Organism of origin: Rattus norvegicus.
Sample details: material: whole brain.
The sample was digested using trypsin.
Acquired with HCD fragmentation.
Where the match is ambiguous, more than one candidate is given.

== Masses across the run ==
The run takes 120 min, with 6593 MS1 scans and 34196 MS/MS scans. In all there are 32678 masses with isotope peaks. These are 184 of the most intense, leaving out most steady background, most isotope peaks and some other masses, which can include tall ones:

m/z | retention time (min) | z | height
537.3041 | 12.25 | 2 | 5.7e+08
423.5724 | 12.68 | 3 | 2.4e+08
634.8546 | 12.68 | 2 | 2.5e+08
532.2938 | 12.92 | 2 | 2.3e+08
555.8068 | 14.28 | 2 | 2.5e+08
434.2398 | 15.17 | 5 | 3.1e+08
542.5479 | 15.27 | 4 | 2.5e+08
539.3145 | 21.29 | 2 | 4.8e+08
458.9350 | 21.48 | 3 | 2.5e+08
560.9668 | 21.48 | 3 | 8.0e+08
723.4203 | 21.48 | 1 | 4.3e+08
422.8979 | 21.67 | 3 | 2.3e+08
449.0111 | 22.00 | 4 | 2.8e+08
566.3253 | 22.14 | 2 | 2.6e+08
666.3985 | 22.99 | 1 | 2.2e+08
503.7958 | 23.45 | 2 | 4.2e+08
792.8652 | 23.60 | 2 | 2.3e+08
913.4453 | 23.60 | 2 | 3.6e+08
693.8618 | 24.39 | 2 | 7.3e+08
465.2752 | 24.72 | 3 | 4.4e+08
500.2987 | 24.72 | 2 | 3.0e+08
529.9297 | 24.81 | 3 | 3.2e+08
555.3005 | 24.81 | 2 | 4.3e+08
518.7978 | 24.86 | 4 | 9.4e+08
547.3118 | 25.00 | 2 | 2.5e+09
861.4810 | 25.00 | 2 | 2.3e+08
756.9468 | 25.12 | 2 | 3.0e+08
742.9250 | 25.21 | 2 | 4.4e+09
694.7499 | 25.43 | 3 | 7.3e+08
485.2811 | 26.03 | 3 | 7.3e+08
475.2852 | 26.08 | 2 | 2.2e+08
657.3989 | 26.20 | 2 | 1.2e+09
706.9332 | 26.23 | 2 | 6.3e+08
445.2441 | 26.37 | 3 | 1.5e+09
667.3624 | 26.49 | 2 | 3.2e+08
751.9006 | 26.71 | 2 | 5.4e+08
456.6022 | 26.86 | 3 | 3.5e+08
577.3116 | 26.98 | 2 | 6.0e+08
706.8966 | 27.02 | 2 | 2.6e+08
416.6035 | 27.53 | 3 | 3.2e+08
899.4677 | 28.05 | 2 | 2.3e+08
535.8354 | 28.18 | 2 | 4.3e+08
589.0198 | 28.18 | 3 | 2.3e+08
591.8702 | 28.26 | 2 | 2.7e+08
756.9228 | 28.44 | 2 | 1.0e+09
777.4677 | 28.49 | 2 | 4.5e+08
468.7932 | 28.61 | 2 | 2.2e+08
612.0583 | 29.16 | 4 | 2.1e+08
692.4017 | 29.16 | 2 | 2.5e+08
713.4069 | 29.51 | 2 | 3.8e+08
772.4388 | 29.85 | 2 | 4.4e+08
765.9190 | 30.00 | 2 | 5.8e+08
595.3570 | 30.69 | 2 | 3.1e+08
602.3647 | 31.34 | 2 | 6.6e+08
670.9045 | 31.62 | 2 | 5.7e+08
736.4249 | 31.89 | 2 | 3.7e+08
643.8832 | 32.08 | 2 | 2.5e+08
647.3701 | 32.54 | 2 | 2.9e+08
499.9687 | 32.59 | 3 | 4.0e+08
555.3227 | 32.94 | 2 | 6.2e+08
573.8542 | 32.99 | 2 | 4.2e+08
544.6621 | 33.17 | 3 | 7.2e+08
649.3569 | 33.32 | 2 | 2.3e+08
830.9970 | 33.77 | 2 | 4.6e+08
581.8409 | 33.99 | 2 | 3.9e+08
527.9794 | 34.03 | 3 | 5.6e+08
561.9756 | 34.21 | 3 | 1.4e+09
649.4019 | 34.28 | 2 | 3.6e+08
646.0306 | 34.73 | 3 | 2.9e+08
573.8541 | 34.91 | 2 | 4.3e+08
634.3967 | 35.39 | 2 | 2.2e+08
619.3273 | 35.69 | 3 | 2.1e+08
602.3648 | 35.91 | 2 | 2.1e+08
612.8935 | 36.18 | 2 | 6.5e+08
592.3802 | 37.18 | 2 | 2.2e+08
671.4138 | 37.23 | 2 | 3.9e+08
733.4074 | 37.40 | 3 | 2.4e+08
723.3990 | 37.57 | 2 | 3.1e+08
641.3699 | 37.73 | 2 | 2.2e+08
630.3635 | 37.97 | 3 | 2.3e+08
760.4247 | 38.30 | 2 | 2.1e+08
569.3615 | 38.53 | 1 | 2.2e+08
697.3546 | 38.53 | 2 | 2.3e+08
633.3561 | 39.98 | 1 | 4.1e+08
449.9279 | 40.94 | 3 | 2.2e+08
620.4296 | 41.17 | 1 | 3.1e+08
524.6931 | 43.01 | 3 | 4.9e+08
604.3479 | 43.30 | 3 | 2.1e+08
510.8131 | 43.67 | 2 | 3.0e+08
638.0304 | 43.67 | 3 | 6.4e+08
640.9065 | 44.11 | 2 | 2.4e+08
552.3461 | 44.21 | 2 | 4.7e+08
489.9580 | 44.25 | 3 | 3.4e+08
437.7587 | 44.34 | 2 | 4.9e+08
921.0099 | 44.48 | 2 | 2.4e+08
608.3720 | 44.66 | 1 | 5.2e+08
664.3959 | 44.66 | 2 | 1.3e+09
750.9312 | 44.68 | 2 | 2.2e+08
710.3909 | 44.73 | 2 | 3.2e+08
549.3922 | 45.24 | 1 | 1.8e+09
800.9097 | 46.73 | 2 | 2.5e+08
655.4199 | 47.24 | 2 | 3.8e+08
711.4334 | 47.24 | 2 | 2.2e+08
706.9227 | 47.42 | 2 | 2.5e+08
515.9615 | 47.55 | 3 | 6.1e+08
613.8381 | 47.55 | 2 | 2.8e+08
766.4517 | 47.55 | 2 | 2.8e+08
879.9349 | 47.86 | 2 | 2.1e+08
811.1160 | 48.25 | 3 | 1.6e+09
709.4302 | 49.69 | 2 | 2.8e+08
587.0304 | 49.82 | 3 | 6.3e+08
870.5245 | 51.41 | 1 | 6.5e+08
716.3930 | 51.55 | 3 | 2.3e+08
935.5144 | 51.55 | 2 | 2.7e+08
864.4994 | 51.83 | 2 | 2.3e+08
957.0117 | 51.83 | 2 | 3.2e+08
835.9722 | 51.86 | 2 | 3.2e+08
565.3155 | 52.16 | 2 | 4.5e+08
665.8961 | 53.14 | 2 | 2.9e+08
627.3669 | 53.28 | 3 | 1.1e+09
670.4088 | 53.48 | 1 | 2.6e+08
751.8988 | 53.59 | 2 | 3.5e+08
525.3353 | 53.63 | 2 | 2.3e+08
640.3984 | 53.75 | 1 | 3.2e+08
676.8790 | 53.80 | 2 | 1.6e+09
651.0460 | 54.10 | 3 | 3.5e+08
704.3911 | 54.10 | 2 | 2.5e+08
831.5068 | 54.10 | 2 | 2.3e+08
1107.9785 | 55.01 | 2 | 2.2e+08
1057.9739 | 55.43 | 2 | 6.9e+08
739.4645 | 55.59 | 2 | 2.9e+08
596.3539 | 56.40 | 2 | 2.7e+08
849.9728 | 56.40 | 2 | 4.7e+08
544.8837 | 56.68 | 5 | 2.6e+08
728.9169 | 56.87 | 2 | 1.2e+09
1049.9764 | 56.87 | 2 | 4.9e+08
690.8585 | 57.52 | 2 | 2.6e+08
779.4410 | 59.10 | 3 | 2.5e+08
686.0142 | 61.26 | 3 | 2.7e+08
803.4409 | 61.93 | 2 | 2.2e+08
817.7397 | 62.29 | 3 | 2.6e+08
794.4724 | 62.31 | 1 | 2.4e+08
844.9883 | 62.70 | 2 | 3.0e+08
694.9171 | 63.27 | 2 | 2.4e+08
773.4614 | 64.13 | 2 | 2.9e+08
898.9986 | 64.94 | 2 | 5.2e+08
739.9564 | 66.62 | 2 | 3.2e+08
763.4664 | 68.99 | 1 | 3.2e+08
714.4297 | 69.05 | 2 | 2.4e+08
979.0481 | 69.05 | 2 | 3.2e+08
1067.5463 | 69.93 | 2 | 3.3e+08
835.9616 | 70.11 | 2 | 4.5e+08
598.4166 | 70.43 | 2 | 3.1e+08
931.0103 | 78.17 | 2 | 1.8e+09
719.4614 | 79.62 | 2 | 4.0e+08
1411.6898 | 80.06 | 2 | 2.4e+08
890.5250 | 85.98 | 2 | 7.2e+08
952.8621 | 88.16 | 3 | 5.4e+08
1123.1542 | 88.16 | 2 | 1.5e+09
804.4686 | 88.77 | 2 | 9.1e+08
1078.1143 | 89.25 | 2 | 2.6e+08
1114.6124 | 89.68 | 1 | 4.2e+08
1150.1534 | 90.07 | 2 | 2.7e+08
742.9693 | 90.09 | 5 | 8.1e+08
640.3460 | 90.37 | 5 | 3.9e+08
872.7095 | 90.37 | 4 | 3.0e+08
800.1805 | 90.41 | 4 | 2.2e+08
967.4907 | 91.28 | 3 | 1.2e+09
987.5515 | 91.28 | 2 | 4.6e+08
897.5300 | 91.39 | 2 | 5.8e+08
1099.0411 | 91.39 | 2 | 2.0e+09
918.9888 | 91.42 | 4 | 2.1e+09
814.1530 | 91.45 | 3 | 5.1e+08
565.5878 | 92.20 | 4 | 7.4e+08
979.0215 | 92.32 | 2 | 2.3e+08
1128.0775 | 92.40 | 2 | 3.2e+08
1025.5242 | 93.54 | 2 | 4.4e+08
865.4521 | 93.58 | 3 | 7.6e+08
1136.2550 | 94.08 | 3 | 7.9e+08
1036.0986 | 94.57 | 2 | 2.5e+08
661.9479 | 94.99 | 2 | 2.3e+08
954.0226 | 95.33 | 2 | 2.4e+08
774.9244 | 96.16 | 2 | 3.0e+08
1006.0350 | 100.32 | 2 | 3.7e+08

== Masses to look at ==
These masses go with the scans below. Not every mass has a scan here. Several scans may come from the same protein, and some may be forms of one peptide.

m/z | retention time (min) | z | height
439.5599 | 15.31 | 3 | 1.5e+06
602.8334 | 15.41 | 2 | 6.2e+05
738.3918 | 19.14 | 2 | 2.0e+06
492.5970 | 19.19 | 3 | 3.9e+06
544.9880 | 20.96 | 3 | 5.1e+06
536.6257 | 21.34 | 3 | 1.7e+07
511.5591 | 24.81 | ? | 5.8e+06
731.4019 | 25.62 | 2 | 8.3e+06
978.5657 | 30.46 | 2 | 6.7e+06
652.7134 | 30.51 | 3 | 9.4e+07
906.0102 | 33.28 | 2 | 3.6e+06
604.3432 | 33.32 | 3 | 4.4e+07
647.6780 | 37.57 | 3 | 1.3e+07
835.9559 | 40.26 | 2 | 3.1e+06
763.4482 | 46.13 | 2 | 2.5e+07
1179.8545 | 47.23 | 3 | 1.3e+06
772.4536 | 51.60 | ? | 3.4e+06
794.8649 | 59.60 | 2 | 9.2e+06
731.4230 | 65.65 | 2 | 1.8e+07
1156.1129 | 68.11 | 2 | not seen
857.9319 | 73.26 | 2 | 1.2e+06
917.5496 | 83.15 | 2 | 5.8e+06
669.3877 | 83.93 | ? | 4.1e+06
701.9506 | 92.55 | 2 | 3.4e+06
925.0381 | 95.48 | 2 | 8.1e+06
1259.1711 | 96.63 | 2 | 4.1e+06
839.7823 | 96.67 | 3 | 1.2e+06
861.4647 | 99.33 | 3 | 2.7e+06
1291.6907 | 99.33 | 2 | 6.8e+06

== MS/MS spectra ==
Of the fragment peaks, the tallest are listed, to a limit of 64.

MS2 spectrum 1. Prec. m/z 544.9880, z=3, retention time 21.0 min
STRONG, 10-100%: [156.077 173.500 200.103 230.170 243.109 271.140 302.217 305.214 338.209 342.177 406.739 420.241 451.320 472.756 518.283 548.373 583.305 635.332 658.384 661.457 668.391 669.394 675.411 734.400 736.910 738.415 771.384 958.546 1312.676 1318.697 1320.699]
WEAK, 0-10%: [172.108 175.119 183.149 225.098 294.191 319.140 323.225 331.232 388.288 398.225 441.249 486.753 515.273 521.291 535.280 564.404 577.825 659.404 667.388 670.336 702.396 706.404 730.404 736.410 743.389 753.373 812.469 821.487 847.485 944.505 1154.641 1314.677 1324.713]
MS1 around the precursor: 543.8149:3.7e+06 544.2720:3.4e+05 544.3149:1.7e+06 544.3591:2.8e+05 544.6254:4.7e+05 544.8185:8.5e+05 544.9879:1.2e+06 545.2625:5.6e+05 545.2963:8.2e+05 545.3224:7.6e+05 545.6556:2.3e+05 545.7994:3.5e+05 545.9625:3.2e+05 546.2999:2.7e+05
Candidate: (+304.21)-RVDHC(+57.02)PIK(+304.21)
How sure: 99%
Protein: peptidylprolyl isomerase (Fkbp2, D3ZZR9)
Ion assignments:
- 305.214: whole tag
- 331.232: y3^2+
- 338.209: b3^2+
- 398.225: b4-17^2+
- 406.739: b4^2+
- 451.320: y1
- 486.753: b5^2+
- 535.280: b6^2+
- 564.404: y2
- 577.825: y7-18^2+
- 583.305: b7-17^2+
- 658.384: b3-17
- 661.457: y3
- 675.411: b3
- 812.469: b4
- 821.487: y4
- 958.546: y5
- 1154.641: y7-18

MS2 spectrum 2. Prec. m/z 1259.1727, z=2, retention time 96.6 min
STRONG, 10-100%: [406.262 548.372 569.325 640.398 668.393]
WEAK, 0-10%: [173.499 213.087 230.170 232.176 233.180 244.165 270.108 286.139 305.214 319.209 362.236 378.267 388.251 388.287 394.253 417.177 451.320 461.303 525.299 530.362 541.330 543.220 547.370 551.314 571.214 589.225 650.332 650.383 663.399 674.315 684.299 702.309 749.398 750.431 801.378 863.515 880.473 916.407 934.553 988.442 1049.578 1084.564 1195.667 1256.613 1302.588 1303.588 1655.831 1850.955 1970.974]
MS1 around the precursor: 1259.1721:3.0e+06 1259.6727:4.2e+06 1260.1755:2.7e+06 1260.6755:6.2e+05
Candidate: (+304.21)-TYVPDGFGDIVDALSDPK(+304.21)
How sure: 99%
Protein: 1-phosphatidylinositol 4,5-bisphosphate phosphodiesterase beta-4 (Plcb4, Q9QW07)
Ion assignments:
- 213.087: PD internal
- 270.108: PDG internal
- 286.139: GDI internal
- 305.214: whole tag
- 378.267: a1
- 406.262: b1
- 417.177: PDGF internal
- 451.320: y1
- 530.362: y2-18
- 541.330: a2
- 548.372: y2
- 551.314: b2-18
- 569.325: b2
- 589.225: PDGFGD internal
- 640.398: a3
- 650.383: b3-18
- 663.399: y3
- 668.393: b3
- 750.431: y4
- 863.515: y5
- 880.473: b5
- 934.553: y6
- 1049.578: y7
- 1084.564: b7
- 1256.613: b9

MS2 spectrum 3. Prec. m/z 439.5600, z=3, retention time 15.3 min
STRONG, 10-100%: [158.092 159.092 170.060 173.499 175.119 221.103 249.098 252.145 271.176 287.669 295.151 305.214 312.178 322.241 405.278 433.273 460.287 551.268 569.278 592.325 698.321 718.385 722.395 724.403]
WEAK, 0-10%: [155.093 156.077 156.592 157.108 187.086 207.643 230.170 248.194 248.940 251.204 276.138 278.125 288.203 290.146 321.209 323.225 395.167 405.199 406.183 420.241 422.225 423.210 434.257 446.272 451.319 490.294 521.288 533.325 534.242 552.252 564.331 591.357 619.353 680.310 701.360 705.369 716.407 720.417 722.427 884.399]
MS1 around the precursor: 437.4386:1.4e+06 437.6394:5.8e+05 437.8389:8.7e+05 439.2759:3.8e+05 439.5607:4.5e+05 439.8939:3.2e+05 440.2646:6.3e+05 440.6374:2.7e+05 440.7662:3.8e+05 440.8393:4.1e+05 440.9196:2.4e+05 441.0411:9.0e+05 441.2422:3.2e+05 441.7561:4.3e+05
Candidate: (+304.21)-QWEEQHR
How sure: 95%
Protein: RBR-type E3 ubiquitin transferase (Rnf31, E9PU29)
Ion assignments:
- 156.592: y2^2+
- 157.108: y1-18
- 158.092: y1-17
- 159.092: Imm-W
- 175.119: y1
- 276.138: y4-18^2+
- 295.151: y2-17
- 305.214: whole tag
- 312.178: y2
- 395.167: EQH internal
- 405.278: a1
- 422.225: y3-18
- 423.210: y3-17
- 433.273: b1
- 551.268: y4-18
- 552.252: y4-17
- 569.278: y4
- 591.357: a2
- 619.353: b2
- 680.310: y5-18
- 698.321: y5
- 884.399: y6

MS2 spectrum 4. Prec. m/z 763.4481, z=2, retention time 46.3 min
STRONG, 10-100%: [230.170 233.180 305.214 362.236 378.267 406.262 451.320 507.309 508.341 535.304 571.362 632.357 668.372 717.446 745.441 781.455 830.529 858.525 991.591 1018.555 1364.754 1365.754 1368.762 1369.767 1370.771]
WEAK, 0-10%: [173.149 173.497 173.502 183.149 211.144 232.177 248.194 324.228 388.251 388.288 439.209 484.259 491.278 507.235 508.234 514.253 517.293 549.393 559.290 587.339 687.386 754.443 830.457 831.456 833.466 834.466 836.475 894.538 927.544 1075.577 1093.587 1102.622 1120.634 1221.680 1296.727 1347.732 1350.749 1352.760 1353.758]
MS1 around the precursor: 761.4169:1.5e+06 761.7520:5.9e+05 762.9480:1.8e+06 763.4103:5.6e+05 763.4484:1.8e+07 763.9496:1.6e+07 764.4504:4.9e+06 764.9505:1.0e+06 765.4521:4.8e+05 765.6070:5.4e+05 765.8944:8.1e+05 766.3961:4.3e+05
Candidate: (+304.21)-TEPLIC(+57.02)GK(+304.21)
How sure: 99%
Protein: G protein-regulated inducer of neurite outgrowth 1 (Gprin1, A0A8I6AJM0)
Ion assignments:
- 183.149: PL-28 internal
- 211.144: PL internal
- 305.214: whole tag
- 324.228: PLI internal
- 378.267: a1
- 406.262: b1
- 451.320: y1
- 484.259: PLIC(+57.02) internal
- 507.309: a2
- 508.341: y2
- 517.293: b2-18
- 535.304: b2
- 632.357: b3
- 668.372: y3
- 717.446: a4
- 745.441: b4
- 754.443: precursor-18^2+
- 781.455: y4
- 830.529: a5
- 858.525: b5
- 894.538: y5
- 991.591: y6
- 1018.555: b6
- 1075.577: b7
- 1102.622: y7-18
- 1120.634: y7

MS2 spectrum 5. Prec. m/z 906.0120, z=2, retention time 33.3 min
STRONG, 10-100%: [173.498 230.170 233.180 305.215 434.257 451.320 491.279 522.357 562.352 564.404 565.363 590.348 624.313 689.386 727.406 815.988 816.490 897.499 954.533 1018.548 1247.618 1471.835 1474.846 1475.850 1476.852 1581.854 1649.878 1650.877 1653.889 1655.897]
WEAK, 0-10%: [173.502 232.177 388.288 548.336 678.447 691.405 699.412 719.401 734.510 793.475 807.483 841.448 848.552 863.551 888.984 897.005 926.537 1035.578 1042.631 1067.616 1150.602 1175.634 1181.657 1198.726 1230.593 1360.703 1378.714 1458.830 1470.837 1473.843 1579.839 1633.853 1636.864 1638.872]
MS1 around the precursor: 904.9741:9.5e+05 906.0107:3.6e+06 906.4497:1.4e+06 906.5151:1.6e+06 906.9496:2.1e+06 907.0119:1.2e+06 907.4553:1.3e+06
Candidate: (+304.21)-EREGLENDLK(+304.21)
How sure: 98%
Protein: Programmed cell death 6-interacting protein (Pdcd6ip, Q9QZA2)
Ion assignments:
- 305.215: whole tag
- 434.257: b1
- 451.320: y1
- 564.404: y2
- 624.313: b8^2+
- 689.386: y9^2+
- 691.405: a3
- 719.401: b3
- 793.475: y4
- 897.005: precursor-18^2+
- 897.499: precursor-17^2+
- 1018.548: b6
- 1230.593: b8-17
- 1247.618: b8
- 1360.703: b9

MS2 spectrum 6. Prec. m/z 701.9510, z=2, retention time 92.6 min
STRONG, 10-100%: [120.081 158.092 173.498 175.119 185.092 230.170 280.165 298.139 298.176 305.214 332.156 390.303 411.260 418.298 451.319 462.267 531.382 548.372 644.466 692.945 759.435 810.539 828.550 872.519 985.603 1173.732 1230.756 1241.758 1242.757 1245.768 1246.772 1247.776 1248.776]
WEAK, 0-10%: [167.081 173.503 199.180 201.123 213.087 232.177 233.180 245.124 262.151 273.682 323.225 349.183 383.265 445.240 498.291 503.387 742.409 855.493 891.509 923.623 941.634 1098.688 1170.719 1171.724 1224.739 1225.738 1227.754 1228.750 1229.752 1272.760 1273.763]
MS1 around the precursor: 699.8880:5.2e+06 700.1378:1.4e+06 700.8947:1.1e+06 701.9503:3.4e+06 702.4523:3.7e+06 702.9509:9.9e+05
Candidate: (+304.21)-LILPSIISSR
How sure: 99%
Protein: Methanethiol oxidase (Selenbp1, Q8VIF7)
Ion assignments:
- 158.092: y1-17
- 175.119: y1
- 245.124: y2-17
- 262.151: y2
- 280.165: LPS-18 internal
- 298.176: LPS internal
- 305.214: whole tag
- 332.156: y3-17
- 349.183: y3
- 390.303: a1
- 411.260: ILPS internal
- 418.298: b1
- 445.240: y4-17
- 462.267: y4
- 498.291: PSIIS internal
- 503.387: a2
- 531.382: b2
- 644.466: b3
- 692.945: precursor-18^2+
- 742.409: y7-17
- 759.435: y7
- 810.539: b5-18
- 828.550: b5
- 855.493: y8-17
- 872.519: y8
- 923.623: b6-18
- 941.634: b6
- 985.603: y9

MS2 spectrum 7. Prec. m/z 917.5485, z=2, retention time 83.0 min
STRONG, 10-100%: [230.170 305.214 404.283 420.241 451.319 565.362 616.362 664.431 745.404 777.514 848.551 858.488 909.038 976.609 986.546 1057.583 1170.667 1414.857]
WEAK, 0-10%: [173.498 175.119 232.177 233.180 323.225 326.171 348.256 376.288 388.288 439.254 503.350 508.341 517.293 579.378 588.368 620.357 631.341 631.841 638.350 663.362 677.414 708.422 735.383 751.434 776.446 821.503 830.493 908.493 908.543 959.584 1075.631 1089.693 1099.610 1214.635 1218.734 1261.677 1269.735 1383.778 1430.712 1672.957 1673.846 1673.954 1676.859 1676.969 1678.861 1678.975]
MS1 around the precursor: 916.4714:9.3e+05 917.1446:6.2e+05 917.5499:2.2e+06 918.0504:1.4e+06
Candidate: (+304.21)-DPVEIQALVNK(+304.21)
How sure: 99%
Protein: LYR motif containing 4 (Lyrm4, A0ABK0LUW2)
Ion assignments:
- 305.214: whole tag
- 326.171: PVE internal
- 420.241: b1
- 439.254: PVEI internal
- 451.319: y1
- 517.293: b2
- 565.362: y2
- 588.368: a3
- 616.362: b3
- 638.350: PVEIQA internal
- 664.431: y3
- 745.404: b4
- 777.514: y4
- 830.493: a5
- 848.551: y5
- 858.488: b5
- 908.543: precursor-18^2+
- 909.038: precursor-17^2+
- 959.584: y6-17
- 976.609: y6
- 986.546: b6
- 1057.583: b7
- 1089.693: y7
- 1170.667: b8
- 1218.734: y8
- 1269.735: b9
- 1383.778: b10
- 1414.857: y10
Likely interfering peptide: (+304.21)-VTDDGVELVAENLR (2+), giving y1 175.119, b3 620.357, b4 735.383, y10 1099.610, y11 1214.635, y13 1430.712

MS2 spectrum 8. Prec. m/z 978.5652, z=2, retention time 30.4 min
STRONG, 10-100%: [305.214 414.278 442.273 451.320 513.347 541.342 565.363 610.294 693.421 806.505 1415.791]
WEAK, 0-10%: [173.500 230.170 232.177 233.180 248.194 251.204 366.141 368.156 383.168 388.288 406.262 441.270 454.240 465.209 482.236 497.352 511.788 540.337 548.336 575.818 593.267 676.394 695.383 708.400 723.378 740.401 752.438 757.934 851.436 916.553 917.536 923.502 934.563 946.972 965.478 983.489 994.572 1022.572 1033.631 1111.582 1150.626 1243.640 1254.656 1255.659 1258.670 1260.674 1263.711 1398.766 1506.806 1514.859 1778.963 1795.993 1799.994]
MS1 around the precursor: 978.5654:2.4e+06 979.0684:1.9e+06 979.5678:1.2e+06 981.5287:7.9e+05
Candidate: (+304.21)-HVPGGGNVQIQNK(+304.21)
How sure: 99%
Protein: a variant or close relative of Microtubule-associated protein 4 (Map4, Q5M7W5)
Ion assignments:
- 305.214: whole tag
- 383.168: PGGGN internal
- 414.278: a1
- 442.273: b1
- 451.320: y1
- 482.236: PGGGNV internal
- 511.788: b8^2+
- 513.347: a2
- 541.342: b2
- 548.336: y2-17
- 565.363: y2
- 575.818: b9^2+
- 676.394: y3-17
- 693.421: y3
- 708.400: y11^2+
- 752.438: b5
- 757.934: y12^2+
- 806.505: y4
- 917.536: y5-17
- 923.502: b7
- 934.563: y5
- 994.572: a8
- 1022.572: b8
- 1033.631: y6
- 1150.626: b9
- 1263.711: b10
- 1398.766: y11-17
- 1415.791: y11
- 1514.859: y12

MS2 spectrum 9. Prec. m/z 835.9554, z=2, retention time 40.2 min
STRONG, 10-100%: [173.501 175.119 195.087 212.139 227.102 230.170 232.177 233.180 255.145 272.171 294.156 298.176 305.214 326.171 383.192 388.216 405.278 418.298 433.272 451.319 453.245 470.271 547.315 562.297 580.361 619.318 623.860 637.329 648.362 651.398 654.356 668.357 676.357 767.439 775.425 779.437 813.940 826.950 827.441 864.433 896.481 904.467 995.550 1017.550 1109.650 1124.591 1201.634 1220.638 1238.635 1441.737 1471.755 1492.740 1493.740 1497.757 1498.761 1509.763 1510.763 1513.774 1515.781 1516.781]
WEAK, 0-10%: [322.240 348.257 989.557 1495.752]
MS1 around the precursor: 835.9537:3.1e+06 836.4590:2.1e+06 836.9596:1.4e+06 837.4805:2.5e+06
Candidate: (+304.21)-QNEVEIPSPTPR
How sure: 99%
Protein: 3',5'-cyclic-AMP phosphodiesterase 4A (Pde4a, P54748)
Ion assignments:
- 175.119: y1
- 255.145: y2-17
- 272.171: y2
- 298.176: IPS internal
- 305.214: whole tag
- 383.192: PSPT internal
- 405.278: a1
- 433.272: b1
- 453.245: y4-17
- 470.271: y4
- 547.315: b2
- 637.329: y6-17
- 648.362: a3
- 654.356: y6
- 676.357: b3
- 767.439: y7
- 775.425: b4
- 826.950: precursor-18^2+
- 827.441: precursor-17^2+
- 896.481: y8
- 904.467: b5
- 989.557: a6
- 995.550: y9
- 1017.550: b6
- 1124.591: y10
- 1201.634: b8
- 1238.635: y11

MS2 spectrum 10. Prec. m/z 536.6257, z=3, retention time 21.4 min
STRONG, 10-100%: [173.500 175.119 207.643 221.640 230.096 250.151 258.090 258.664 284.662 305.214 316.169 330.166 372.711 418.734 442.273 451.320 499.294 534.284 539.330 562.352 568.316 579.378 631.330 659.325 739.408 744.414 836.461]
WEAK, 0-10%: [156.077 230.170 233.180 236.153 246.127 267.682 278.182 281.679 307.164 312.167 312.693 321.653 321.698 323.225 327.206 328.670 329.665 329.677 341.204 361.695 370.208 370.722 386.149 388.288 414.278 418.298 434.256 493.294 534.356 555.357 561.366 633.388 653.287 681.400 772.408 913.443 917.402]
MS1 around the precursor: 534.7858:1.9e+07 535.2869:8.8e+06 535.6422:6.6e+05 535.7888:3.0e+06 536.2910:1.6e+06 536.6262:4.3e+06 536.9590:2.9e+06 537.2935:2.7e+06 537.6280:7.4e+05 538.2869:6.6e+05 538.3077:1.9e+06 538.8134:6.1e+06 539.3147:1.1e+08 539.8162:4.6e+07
Candidate: (+304.21)-HGC(+57.02)IPC(+57.02)QK(+304.21)
How sure: 99%
Protein: Ubiquitin carboxyl-terminal hydrolase CYLD (Cyld, Q66H62)
Ion assignments:
- 221.640: b1^2+
- 230.096: PC(+57.02)-28 internal
- 250.151: b2^2+
- 258.090: PC(+57.02) internal
- 281.679: y2-17^2+
- 305.214: whole tag
- 330.166: b3^2+
- 361.695: y3-17^2+
- 370.208: y3^2+
- 386.149: PC(+57.02)Q internal
- 414.278: a1
- 418.734: y4^2+
- 442.273: b1
- 451.320: y1
- 499.294: b2
- 561.366: y2-18
- 562.352: y2-17
- 579.378: y2
- 631.330: a3
- 659.325: b3
- 739.408: y3
- 744.414: a4
- 772.408: b4
- 836.461: y4

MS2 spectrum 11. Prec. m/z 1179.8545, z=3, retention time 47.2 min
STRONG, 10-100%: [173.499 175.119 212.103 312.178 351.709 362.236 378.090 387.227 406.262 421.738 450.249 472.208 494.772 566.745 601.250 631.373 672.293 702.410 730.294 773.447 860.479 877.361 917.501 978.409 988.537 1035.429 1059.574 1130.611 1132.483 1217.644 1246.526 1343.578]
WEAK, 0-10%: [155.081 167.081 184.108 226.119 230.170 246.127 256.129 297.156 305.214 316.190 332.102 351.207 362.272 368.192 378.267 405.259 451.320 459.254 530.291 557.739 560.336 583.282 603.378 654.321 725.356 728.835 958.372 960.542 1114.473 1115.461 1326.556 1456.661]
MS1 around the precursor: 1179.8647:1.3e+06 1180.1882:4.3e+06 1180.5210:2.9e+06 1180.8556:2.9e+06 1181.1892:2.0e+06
Candidate: (+304.21)-TPGAAASGAAASSNDGNC(+57.02)GC(+57.02)LPNPGTFEEC(+57.02)HR
How sure: 99%
Protein: Translocase of outer mitochondrial membrane 40 (Tomm40, A0ABK0LG66)
Ion assignments:
- 155.081: PG internal
- 175.119: y1
- 184.108: PN-28 internal
- 212.103: PN internal
- 226.119: PGA internal
- 256.129: PGT internal
- 297.156: PGAA internal
- 305.214: whole tag
- 312.178: y2
- 332.102: GNC(+57.02) internal
- 368.192: PGAAA internal
- 378.090: C(+57.02)GC(+57.02) internal
- 378.267: a1
- 406.262: b1
- 472.208: y3
- 557.739: y9-18^2+
- 560.336: b3
- 566.745: y9^2+
- 601.250: y4
- 603.378: a4
- 631.373: b4
- 672.293: y11^2+
- 702.410: b5
- 728.835: y12^2+
- 730.294: y5
- 773.447: b6
- 860.479: b7
- 877.361: y6
- 917.501: b8
- 960.542: a9
- 978.409: y7
- 988.537: b9
- 1035.429: y8
- 1059.574: b10
- 1114.473: y9-18
- 1115.461: y9-17
- 1130.611: b11
- 1132.483: y9
- 1217.644: b12
- 1246.526: y10
- 1326.556: y11-17
- 1343.578: y11
- 1456.661: y12

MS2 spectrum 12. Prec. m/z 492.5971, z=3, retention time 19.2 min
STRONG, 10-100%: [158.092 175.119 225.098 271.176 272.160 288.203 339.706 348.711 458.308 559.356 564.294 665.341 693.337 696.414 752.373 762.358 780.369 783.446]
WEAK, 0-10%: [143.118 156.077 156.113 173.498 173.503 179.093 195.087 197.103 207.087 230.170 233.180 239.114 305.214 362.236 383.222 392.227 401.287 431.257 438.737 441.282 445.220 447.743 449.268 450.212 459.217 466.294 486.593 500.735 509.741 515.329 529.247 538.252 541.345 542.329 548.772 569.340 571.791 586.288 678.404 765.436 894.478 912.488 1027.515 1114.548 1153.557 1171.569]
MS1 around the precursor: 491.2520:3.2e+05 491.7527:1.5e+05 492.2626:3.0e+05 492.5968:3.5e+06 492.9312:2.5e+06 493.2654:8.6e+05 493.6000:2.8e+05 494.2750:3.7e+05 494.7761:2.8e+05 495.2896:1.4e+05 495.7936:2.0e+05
Candidate: (+304.21)-GSDESHTGILR
How sure: 99%
Protein: Methionine-R-sulfoxide reductase B2, mitochondrial (Msrb2, Q4FZX5)
Ion assignments:
- 158.092: y1-17
- 175.119: y1
- 197.103: SH-28 internal
- 207.087: SH-18 internal
- 225.098: SH internal
- 239.114: HT internal
- 271.176: y2-17
- 272.160: TGI internal
- 288.203: y2
- 305.214: whole tag
- 339.706: y6-18^2+
- 348.711: y6^2+
- 362.236: b1
- 383.222: y7-18^2+
- 392.227: y7^2+
- 401.287: y3
- 431.257: b2-18
- 441.282: y4-17
- 447.743: y8-18^2+
- 449.268: b2
- 450.212: b6-18^2+
- 458.308: y4
- 459.217: b6^2+
- 486.593: precursor-18^3+
- 500.735: b7-18^2+
- 509.741: b7^2+
- 529.247: b8-18^2+
- 538.252: b8^2+
- 541.345: y5-18
- 542.329: y5-17
- 548.772: y10-18^2+
- 559.356: y5
- 564.294: b3
- 665.341: a4
- 678.404: y6-18
- 693.337: b4
- 696.414: y6
- 752.373: a5
- 762.358: b5-18
- 765.436: y7-18
- 780.369: b5
- 783.446: y7
- 894.478: y8-18
- 912.488: y8
- 1027.515: y9
- 1114.548: y10

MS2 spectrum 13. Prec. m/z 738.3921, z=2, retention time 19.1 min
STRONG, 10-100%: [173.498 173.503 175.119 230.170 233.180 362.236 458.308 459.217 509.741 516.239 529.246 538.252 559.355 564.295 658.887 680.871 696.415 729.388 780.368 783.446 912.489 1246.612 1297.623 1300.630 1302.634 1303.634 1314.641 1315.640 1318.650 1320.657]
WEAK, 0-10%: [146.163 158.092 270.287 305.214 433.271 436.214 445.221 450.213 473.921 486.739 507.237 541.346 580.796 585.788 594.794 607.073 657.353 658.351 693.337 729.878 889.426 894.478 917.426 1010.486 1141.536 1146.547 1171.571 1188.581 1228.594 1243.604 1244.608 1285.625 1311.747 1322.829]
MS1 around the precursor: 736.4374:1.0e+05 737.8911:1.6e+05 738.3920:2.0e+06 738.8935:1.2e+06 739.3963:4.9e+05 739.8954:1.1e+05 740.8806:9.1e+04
The same neutral mass as scan 12, in a different charge state and at about the same time. The peaks in common include scan 12's b7^2+, b8^2+, y1, y4, y5, y6, y7 and y8.
Candidate: (+304.21)-GSDESHTGILR
How sure: 99%
Protein: Methionine-R-sulfoxide reductase B2, mitochondrial (Msrb2, Q4FZX5)
Ion assignments:
- 158.092: y1-17
- 175.119: y1
- 305.214: whole tag
- 362.236: b1
- 450.213: b6-18^2+
- 458.308: y4
- 459.217: b6^2+
- 509.741: b7^2+
- 529.246: b8-18^2+
- 538.252: b8^2+
- 541.346: y5-18
- 559.355: y5
- 564.295: b3
- 585.788: b9-18^2+
- 594.794: b9^2+
- 693.337: b4
- 696.415: y6
- 729.388: precursor-18^2+
- 729.878: precursor-17^2+
- 780.368: b5
- 783.446: y7
- 894.478: y8-18
- 912.489: y8
- 917.426: b6
- 1010.486: y9-17
- 1188.581: b9

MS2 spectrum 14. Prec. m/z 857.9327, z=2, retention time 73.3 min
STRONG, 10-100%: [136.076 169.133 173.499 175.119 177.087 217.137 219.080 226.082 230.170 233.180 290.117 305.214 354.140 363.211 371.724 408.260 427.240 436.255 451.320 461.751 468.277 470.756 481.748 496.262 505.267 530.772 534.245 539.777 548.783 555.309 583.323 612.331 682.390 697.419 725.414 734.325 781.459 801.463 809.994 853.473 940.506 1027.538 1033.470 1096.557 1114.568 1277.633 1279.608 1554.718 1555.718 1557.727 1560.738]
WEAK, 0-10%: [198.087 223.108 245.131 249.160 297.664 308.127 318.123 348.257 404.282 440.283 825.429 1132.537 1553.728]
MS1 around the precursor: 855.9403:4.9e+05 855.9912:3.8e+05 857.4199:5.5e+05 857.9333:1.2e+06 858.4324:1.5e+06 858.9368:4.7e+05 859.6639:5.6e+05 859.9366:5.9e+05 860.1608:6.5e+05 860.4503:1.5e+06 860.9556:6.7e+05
Candidate: (+304.21)-MFVVAEAEAGAC(+57.02)R
How sure: 90%
Protein: Sarcoplasmic/endoplasmic reticulum calcium ATPase 3 (Atp2a3, P18596)
Ion assignments:
- 175.119: y1
- 305.214: whole tag
- 318.123: y2-17
- 408.260: a1
- 436.255: b1
- 534.245: y5
- 583.323: b2
- 682.390: b3
- 734.325: y7
- 781.459: b4
- 1033.470: y10
- 1132.537: y11
- 1279.608: y12

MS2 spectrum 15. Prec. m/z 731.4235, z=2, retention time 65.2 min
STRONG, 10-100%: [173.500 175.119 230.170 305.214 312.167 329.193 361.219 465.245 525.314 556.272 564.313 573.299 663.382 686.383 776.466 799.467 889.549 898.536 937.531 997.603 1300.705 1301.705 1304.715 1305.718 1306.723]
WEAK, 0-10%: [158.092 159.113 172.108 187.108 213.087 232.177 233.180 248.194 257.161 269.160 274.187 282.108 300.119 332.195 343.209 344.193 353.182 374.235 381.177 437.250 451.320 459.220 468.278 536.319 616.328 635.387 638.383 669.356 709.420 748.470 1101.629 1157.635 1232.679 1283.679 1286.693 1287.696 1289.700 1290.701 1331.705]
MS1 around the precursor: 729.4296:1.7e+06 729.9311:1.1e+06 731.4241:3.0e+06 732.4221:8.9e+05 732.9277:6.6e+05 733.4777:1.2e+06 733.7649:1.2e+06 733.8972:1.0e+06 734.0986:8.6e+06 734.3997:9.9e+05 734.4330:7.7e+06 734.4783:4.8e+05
Candidate: (+304.21)-C(+57.02)VVILPDSVR
How sure: 99%
Protein: Cystathionine beta-synthase (Cbs, P32232)
Ion assignments:
- 158.092: y1-17
- 159.113: SV-28 internal
- 175.119: y1
- 187.108: SV internal
- 213.087: PD internal
- 257.161: y2-17
- 274.187: y2
- 282.108: PDS-18 internal
- 300.119: PDS internal
- 305.214: whole tag
- 343.209: y3-18
- 344.193: y3-17
- 361.219: y3
- 437.250: a1
- 459.220: y4-17
- 465.245: b1
- 536.319: a2
- 556.272: y5-17
- 564.313: b2
- 573.299: y5
- 635.387: a3
- 663.382: b3
- 669.356: y6-17
- 686.383: y6
- 748.470: a4
- 776.466: b4
- 799.467: y7
- 889.549: b5
- 898.536: y8
- 997.603: y9
- 1101.629: b7
Likely interfering peptide: (+304.21)-YGLALDPVPGR (2+), giving y3 329.193, y5 525.314, b3 638.383, b4 709.420, b6 937.531

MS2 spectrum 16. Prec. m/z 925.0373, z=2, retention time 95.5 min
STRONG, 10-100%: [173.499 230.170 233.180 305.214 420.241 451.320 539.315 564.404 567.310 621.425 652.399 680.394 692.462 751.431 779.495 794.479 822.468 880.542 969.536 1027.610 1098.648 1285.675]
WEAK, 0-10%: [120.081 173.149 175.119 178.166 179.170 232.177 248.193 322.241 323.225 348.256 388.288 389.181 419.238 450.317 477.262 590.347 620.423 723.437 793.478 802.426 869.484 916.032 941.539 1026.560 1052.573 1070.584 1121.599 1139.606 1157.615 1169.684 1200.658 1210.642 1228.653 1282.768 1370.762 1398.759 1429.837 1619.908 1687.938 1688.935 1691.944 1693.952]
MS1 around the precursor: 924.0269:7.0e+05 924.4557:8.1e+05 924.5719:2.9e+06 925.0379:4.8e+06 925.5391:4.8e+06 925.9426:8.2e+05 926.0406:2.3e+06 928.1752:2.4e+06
Candidate: (+304.21)-DFLAAFTSAGIK(+304.21)
How sure: 99%
Protein: Constitutive coactivator of peroxisome proliferator-activated receptor gamma (Fam120b, A0A0G2K8J8)
Ion assignments:
- 120.081: Imm-F
- 305.214: whole tag
- 420.241: b1
- 451.320: y1
- 539.315: a2
- 564.404: y2
- 567.310: b2
- 621.425: y3
- 652.399: a3
- 680.394: b3
- 692.462: y4
- 723.437: a4
- 751.431: b4
- 779.495: y5
- 794.479: a5
- 822.468: b5
- 880.542: y6
- 916.032: precursor-18^2+
- 941.539: a6
- 969.536: b6
- 1027.610: y7
- 1052.573: b7-18
- 1070.584: b7
- 1098.648: y8
- 1139.606: b8-18
- 1157.615: b8
- 1169.684: y9
- 1200.658: a9
- 1210.642: b9-18
- 1228.653: b9
- 1282.768: y10
- 1285.675: b10
- 1370.762: a11
- 1398.759: b11
- 1429.837: y11

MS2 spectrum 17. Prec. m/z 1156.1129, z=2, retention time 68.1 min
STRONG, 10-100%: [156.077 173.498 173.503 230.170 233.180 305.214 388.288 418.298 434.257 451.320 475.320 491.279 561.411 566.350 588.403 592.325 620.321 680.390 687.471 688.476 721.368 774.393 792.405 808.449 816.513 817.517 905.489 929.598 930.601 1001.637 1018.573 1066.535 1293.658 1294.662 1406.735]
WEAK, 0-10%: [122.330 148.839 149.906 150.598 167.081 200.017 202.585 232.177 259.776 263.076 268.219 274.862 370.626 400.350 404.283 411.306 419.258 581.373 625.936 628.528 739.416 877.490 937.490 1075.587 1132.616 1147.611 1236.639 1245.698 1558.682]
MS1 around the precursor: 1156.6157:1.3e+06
Candidate: (+304.21)-EGETAILGGIEEQNDK(+304.21)
How sure: 99%
Protein: Cytokine receptor-like factor 3 (Crlf3, A0A8I6AEZ7)
Ion assignments:
- 305.214: whole tag
- 434.257: b1
- 451.320: y1
- 491.279: b2
- 566.350: y2
- 592.325: a3
- 620.321: b3
- 680.390: y3
- 721.368: b4
- 774.393: b5-18
- 792.405: b5
- 808.449: y4
- 877.490: a6
- 905.489: b6
- 937.490: y5
- 1018.573: b7
- 1066.535: y6
- 1075.587: b8
- 1132.616: b9
- 1147.611: precursor-17^2+
- 1236.639: y8
- 1245.698: b10
- 1293.658: y9
- 1294.662: y9 isotope
- 1406.735: y10

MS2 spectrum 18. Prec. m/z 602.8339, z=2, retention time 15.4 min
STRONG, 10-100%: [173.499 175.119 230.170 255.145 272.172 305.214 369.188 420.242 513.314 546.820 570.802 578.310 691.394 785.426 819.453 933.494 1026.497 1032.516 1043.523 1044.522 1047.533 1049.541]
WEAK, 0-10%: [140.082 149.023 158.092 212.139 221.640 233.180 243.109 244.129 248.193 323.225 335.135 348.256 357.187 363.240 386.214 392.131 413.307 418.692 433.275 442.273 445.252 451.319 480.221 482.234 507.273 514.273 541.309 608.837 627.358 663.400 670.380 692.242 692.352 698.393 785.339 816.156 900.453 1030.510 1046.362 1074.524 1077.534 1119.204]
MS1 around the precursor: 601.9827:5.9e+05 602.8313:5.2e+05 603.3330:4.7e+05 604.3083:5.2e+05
Candidate: (+304.21)-DSAIQNPR
How sure: 99%
Protein: GPI inositol-deacylase (Pgap1, Q765A7)
Ion assignments:
- 158.092: y1-17
- 175.119: y1
- 255.145: y2-17
- 272.172: y2
- 305.214: whole tag
- 369.188: y3-17
- 386.214: y3
- 420.242: b1
- 507.273: b2
- 514.273: y4
- 578.310: b3
- 627.358: y5
- 663.400: a4
- 691.394: b4
- 698.393: y6
- 785.426: y7
- 819.453: b5
- 933.494: b6

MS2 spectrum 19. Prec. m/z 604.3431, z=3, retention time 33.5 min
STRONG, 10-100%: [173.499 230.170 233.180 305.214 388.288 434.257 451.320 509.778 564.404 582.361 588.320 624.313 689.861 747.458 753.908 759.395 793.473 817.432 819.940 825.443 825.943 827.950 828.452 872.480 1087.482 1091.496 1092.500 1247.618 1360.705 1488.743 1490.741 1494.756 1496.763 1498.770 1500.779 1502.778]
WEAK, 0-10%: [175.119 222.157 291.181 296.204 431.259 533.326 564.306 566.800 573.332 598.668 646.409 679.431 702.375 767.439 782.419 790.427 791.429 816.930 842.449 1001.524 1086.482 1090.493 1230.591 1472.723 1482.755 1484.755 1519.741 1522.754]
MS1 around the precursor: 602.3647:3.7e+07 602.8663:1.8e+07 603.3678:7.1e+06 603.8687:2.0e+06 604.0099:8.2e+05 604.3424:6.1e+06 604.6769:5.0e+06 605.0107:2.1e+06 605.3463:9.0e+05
Same neutral mass as scan 5, in a different charge state and at about the same time. The peaks in common include scan 5's b1, b8, b8^2+, b9, y1, y2 and y4.
Candidate: (+304.21)-EREGLENDLK(+304.21)
How sure: 99%
Protein: Programmed cell death 6-interacting protein (Pdcd6ip, Q9QZA2)
Ion assignments:
- 305.214: whole tag
- 434.257: b1
- 451.320: y1
- 509.778: b6^2+
- 564.404: y2
- 566.800: b7^2+
- 573.332: b2-17
- 598.668: precursor-17^3+
- 624.313: b8^2+
- 679.431: y3
- 702.375: b3-17
- 759.395: b4-17
- 793.473: y4
- 872.480: b5-17
- 1001.524: b6-17
- 1230.591: b8-17
- 1247.618: b8
- 1360.705: b9

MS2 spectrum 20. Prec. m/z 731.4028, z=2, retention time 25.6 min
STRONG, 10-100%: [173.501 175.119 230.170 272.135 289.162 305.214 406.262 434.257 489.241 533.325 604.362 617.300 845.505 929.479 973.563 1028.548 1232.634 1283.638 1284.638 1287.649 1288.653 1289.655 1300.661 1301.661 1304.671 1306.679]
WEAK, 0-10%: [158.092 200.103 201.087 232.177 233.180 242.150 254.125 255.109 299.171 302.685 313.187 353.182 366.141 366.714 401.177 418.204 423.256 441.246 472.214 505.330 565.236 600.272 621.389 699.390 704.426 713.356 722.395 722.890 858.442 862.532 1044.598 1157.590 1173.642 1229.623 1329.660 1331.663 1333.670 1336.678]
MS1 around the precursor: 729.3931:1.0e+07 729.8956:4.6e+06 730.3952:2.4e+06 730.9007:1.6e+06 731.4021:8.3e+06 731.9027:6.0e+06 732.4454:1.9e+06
Candidate: (+304.21)-EVAQLQAENR
How sure: 99%
Protein: threonine--tRNA ligase (Tars3, A0A8I6AAW1)
Ion assignments:
- 158.092: y1-17
- 175.119: y1
- 200.103: AQ internal
- 201.087: AE internal
- 242.150: QL internal
- 272.135: y2-17
- 289.162: y2
- 299.171: VAQ internal
- 305.214: whole tag
- 313.187: AQL internal
- 401.177: y3-17
- 406.262: a1
- 418.204: y3
- 434.257: b1
- 441.246: AQLQ internal
- 472.214: y4-17
- 489.241: y4
- 505.330: a2
- 533.325: b2
- 600.272: y5-17
- 604.362: b3
- 617.300: y5
- 713.356: y6-17
- 722.395: precursor-18^2+
- 722.890: precursor-17^2+
- 845.505: b5
- 858.442: y7
- 929.479: y8
- 973.563: b6
- 1028.548: y9
- 1044.598: b7
- 1173.642: b8

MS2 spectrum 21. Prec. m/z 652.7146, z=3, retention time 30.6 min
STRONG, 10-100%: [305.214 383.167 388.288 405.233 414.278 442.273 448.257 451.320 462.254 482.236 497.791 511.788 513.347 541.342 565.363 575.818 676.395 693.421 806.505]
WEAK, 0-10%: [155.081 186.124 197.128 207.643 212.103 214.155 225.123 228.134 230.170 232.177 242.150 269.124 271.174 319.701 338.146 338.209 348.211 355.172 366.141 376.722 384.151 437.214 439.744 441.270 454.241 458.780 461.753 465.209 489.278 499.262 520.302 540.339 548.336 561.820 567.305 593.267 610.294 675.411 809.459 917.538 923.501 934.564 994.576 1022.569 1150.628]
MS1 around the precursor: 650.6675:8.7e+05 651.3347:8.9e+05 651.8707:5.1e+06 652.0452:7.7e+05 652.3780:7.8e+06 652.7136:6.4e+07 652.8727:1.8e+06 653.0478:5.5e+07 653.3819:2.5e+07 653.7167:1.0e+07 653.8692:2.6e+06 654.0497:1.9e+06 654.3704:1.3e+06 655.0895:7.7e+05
The same neutral mass as scan 8, at another charge and at about the same time. The peaks in common include scan 8's b8^2+, b9, b9^2+, y1, y2, y3, y4 and y5.
Candidate: (+304.21)-HVPGGGNVQIQNK(+304.21)
How sure: 99%
Protein: a variant or close relative of Microtubule-associated protein 4 (Map4, Q5M7W5)
Ion assignments:
- 155.081: PG internal
- 197.128: VP internal
- 212.103: PGG internal
- 214.155: QI-28 internal
- 228.134: VQ internal
- 242.150: QI internal
- 269.124: PGGG internal
- 271.174: b2^2+
- 305.214: whole tag
- 319.701: b3^2+
- 348.211: b4^2+
- 376.722: b5^2+
- 383.167: PGGGN internal
- 405.233: b6^2+
- 414.278: a1
- 442.273: b1
- 451.320: y1
- 462.254: b7^2+
- 482.236: PGGGNV internal
- 511.788: b8^2+
- 513.347: a2
- 541.342: b2
- 548.336: y2-17
- 565.363: y2
- 567.305: b9-17^2+
- 575.818: b9^2+
- 675.411: y3-18
- 676.395: y3-17
- 693.421: y3
- 806.505: y4
- 809.459: b6
- 917.538: y5-17
- 923.501: b7
- 934.564: y5
- 994.576: a8
- 1022.569: b8
- 1150.628: b9

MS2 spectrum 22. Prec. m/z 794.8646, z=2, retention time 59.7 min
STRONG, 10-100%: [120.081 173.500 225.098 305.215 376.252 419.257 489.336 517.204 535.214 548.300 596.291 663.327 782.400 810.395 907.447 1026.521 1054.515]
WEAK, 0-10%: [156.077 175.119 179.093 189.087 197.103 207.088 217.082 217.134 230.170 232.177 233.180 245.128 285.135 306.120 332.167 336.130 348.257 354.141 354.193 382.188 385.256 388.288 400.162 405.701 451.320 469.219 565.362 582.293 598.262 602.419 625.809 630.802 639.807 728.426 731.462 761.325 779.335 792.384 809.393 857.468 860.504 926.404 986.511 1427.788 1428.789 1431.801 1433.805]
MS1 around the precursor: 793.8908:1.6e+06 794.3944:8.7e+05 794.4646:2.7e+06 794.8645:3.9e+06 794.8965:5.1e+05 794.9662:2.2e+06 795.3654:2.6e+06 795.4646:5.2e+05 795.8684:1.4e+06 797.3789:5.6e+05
Candidate: (+304.21)-NEDFPFHSEY
How sure: 99%
Protein: aldose reductase (rCG_27939, A6IEL9)
Ion assignments:
- 120.081: Imm-F
- 189.087: SE-28 internal
- 197.103: HS-28 internal
- 207.088: HS-18 internal
- 217.082: SE internal
- 217.134: FP-28 internal
- 225.098: HS internal
- 245.128: FP internal
- 285.135: FH internal
- 305.215: whole tag
- 336.130: HSE-18 internal
- 354.141: HSE internal
- 382.188: PFH internal
- 419.257: b1
- 469.219: PFHS internal
- 517.204: y4-18
- 535.214: y4
- 548.300: b2
- 596.291: b7^2+
- 598.262: PFHSE internal
- 630.802: b8-18^2+
- 639.807: b8^2+
- 663.327: b3
- 761.325: y6-18
- 779.335: y6
- 782.400: a4
- 792.384: b4-18
- 810.395: b4
- 907.447: b5
- 926.404: y7
- 1026.521: a6
- 1054.515: b6
Likely interfering peptide: (+304.21)-ALLEEYNK(+304.21) (2+), giving y1 451.320, b2 489.336, y2 565.362, b3 602.419, y3 728.426, b4 731.462, y4 857.468, b5 860.504, y5 986.511

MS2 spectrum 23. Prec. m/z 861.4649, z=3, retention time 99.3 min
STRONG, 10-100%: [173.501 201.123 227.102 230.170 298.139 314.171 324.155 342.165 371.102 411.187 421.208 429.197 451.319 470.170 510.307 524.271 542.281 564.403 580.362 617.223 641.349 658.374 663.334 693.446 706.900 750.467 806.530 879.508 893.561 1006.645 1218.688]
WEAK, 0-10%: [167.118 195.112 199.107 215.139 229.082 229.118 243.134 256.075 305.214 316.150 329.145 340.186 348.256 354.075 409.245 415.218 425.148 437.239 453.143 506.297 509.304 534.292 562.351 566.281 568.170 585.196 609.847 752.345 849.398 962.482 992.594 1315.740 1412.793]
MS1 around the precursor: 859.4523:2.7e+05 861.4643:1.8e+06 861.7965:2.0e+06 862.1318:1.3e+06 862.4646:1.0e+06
Candidate: (+42.01)-ADLSLVDALTEPPPEIEGEIK(+304.21)
How sure: 99%
Protein: Microtubule-associated protein 4 (Map4, Q5M7W5)
Ion assignments:
- 167.118: PP-28 internal
- 195.112: PP internal
- 199.107: EP-28 internal
- 201.123: LS internal
- 215.139: LT internal
- 227.102: EP internal
- 229.082: b2
- 229.118: DL internal
- 243.134: EI internal
- 298.139: DLS-18 internal
- 305.214: whole tag
- 314.171: a3
- 316.150: DLS internal
- 324.155: b3-18
- 340.186: PEI internal
- 342.165: b3
- 411.187: b4-18
- 415.218: SLVD internal
- 421.208: EPPP internal
- 429.197: b4
- 437.239: PPEI internal
- 451.319: y1
- 524.271: b5-18
- 534.292: PPPEI internal
- 542.281: b5
- 564.403: y2
- 566.281: PPEIE internal
- 609.847: y8^2+
- 641.349: b6
- 658.374: y9^2+
- 663.334: PPPEIE internal
- 693.446: y3
- 706.900: y10^2+
- 750.467: y4
- 879.508: y5
- 992.594: y6
- 1218.688: y8
- 1315.740: y9
- 1412.793: y10

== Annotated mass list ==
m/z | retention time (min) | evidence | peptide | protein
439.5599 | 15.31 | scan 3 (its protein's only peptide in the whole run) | (+304.21)-QWEEQHR | Rnf31 (rests on one peptide)
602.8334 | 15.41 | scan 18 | (+304.21)-DSAIQNPR | Pgap1
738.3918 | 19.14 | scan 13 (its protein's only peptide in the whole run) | (+304.21)-GSDESHTGILR | Msrb2 (rests on one peptide)
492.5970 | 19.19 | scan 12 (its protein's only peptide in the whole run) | (+304.21)-GSDESHTGILR | Msrb2 (rests on one peptide)
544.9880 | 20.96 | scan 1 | (+304.21)-RVDHC(+57.02)PIK(+304.21) | Fkbp2
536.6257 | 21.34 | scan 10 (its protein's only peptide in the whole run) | (+304.21)-HGC(+57.02)IPC(+57.02)QK(+304.21) | Cyld (rests on one peptide)
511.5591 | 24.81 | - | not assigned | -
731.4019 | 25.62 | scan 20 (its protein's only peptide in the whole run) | (+304.21)-EVAQLQAENR | Tars3 (rests on one peptide)
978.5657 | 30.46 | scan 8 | (+304.21)-HVPGGGNVQIQNK(+304.21) | a variant or close relative of Map4
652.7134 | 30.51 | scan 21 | (+304.21)-HVPGGGNVQIQNK(+304.21) | a variant or close relative of Map4
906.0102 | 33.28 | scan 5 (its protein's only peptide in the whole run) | (+304.21)-EREGLENDLK(+304.21) | Pdcd6ip (rests on one peptide)
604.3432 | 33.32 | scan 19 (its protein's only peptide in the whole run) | (+304.21)-EREGLENDLK(+304.21) | Pdcd6ip (rests on one peptide)
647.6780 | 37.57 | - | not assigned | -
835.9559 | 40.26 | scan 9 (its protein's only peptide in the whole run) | (+304.21)-QNEVEIPSPTPR | Pde4a (rests on one peptide)
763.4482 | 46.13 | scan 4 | (+304.21)-TEPLIC(+57.02)GK(+304.21) | Gprin1
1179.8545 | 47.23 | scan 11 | (+304.21)-TPGAAASGAAASSNDGNC(+57.02)GC(+57.02)LPNPGTFEEC(+57.02)HR | Tomm40
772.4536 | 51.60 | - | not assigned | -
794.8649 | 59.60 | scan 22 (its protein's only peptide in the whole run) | (+304.21)-NEDFPFHSEY | aldose reductase (A6IEL9) (rests on one peptide)
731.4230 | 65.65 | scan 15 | (+304.21)-C(+57.02)VVILPDSVR | Cbs
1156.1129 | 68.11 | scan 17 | (+304.21)-EGETAILGGIEEQNDK(+304.21) | Crlf3
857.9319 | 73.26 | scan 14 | (+304.21)-MFVVAEAEAGAC(+57.02)R | Atp2a3
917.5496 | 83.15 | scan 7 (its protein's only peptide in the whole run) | (+304.21)-DPVEIQALVNK(+304.21) | Lyrm4 (rests on one peptide)
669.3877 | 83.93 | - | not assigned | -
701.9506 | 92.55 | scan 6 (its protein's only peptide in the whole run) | (+304.21)-LILPSIISSR | Selenbp1 (rests on one peptide)
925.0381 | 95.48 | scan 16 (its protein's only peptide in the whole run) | (+304.21)-DFLAAFTSAGIK(+304.21) | Fam120b (rests on one peptide)
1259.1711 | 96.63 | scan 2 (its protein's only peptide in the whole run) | (+304.21)-TYVPDGFGDIVDALSDPK(+304.21) | Plcb4 (rests on one peptide)
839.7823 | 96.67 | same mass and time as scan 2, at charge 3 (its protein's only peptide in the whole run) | (+304.21)-TYVPDGFGDIVDALSDPK(+304.21) | Plcb4 (rests on one peptide)
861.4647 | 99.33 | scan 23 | (+42.01)-ADLSLVDALTEPPPEIEGEIK(+304.21) | Map4
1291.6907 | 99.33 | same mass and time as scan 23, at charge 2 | (+42.01)-ADLSLVDALTEPPPEIEGEIK(+304.21) | Map4

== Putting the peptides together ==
- Scans 8, 21 and 23: 2 peptides of Microtubule-associated protein 4 (Map4, Q5M7W5) or of its close relatives.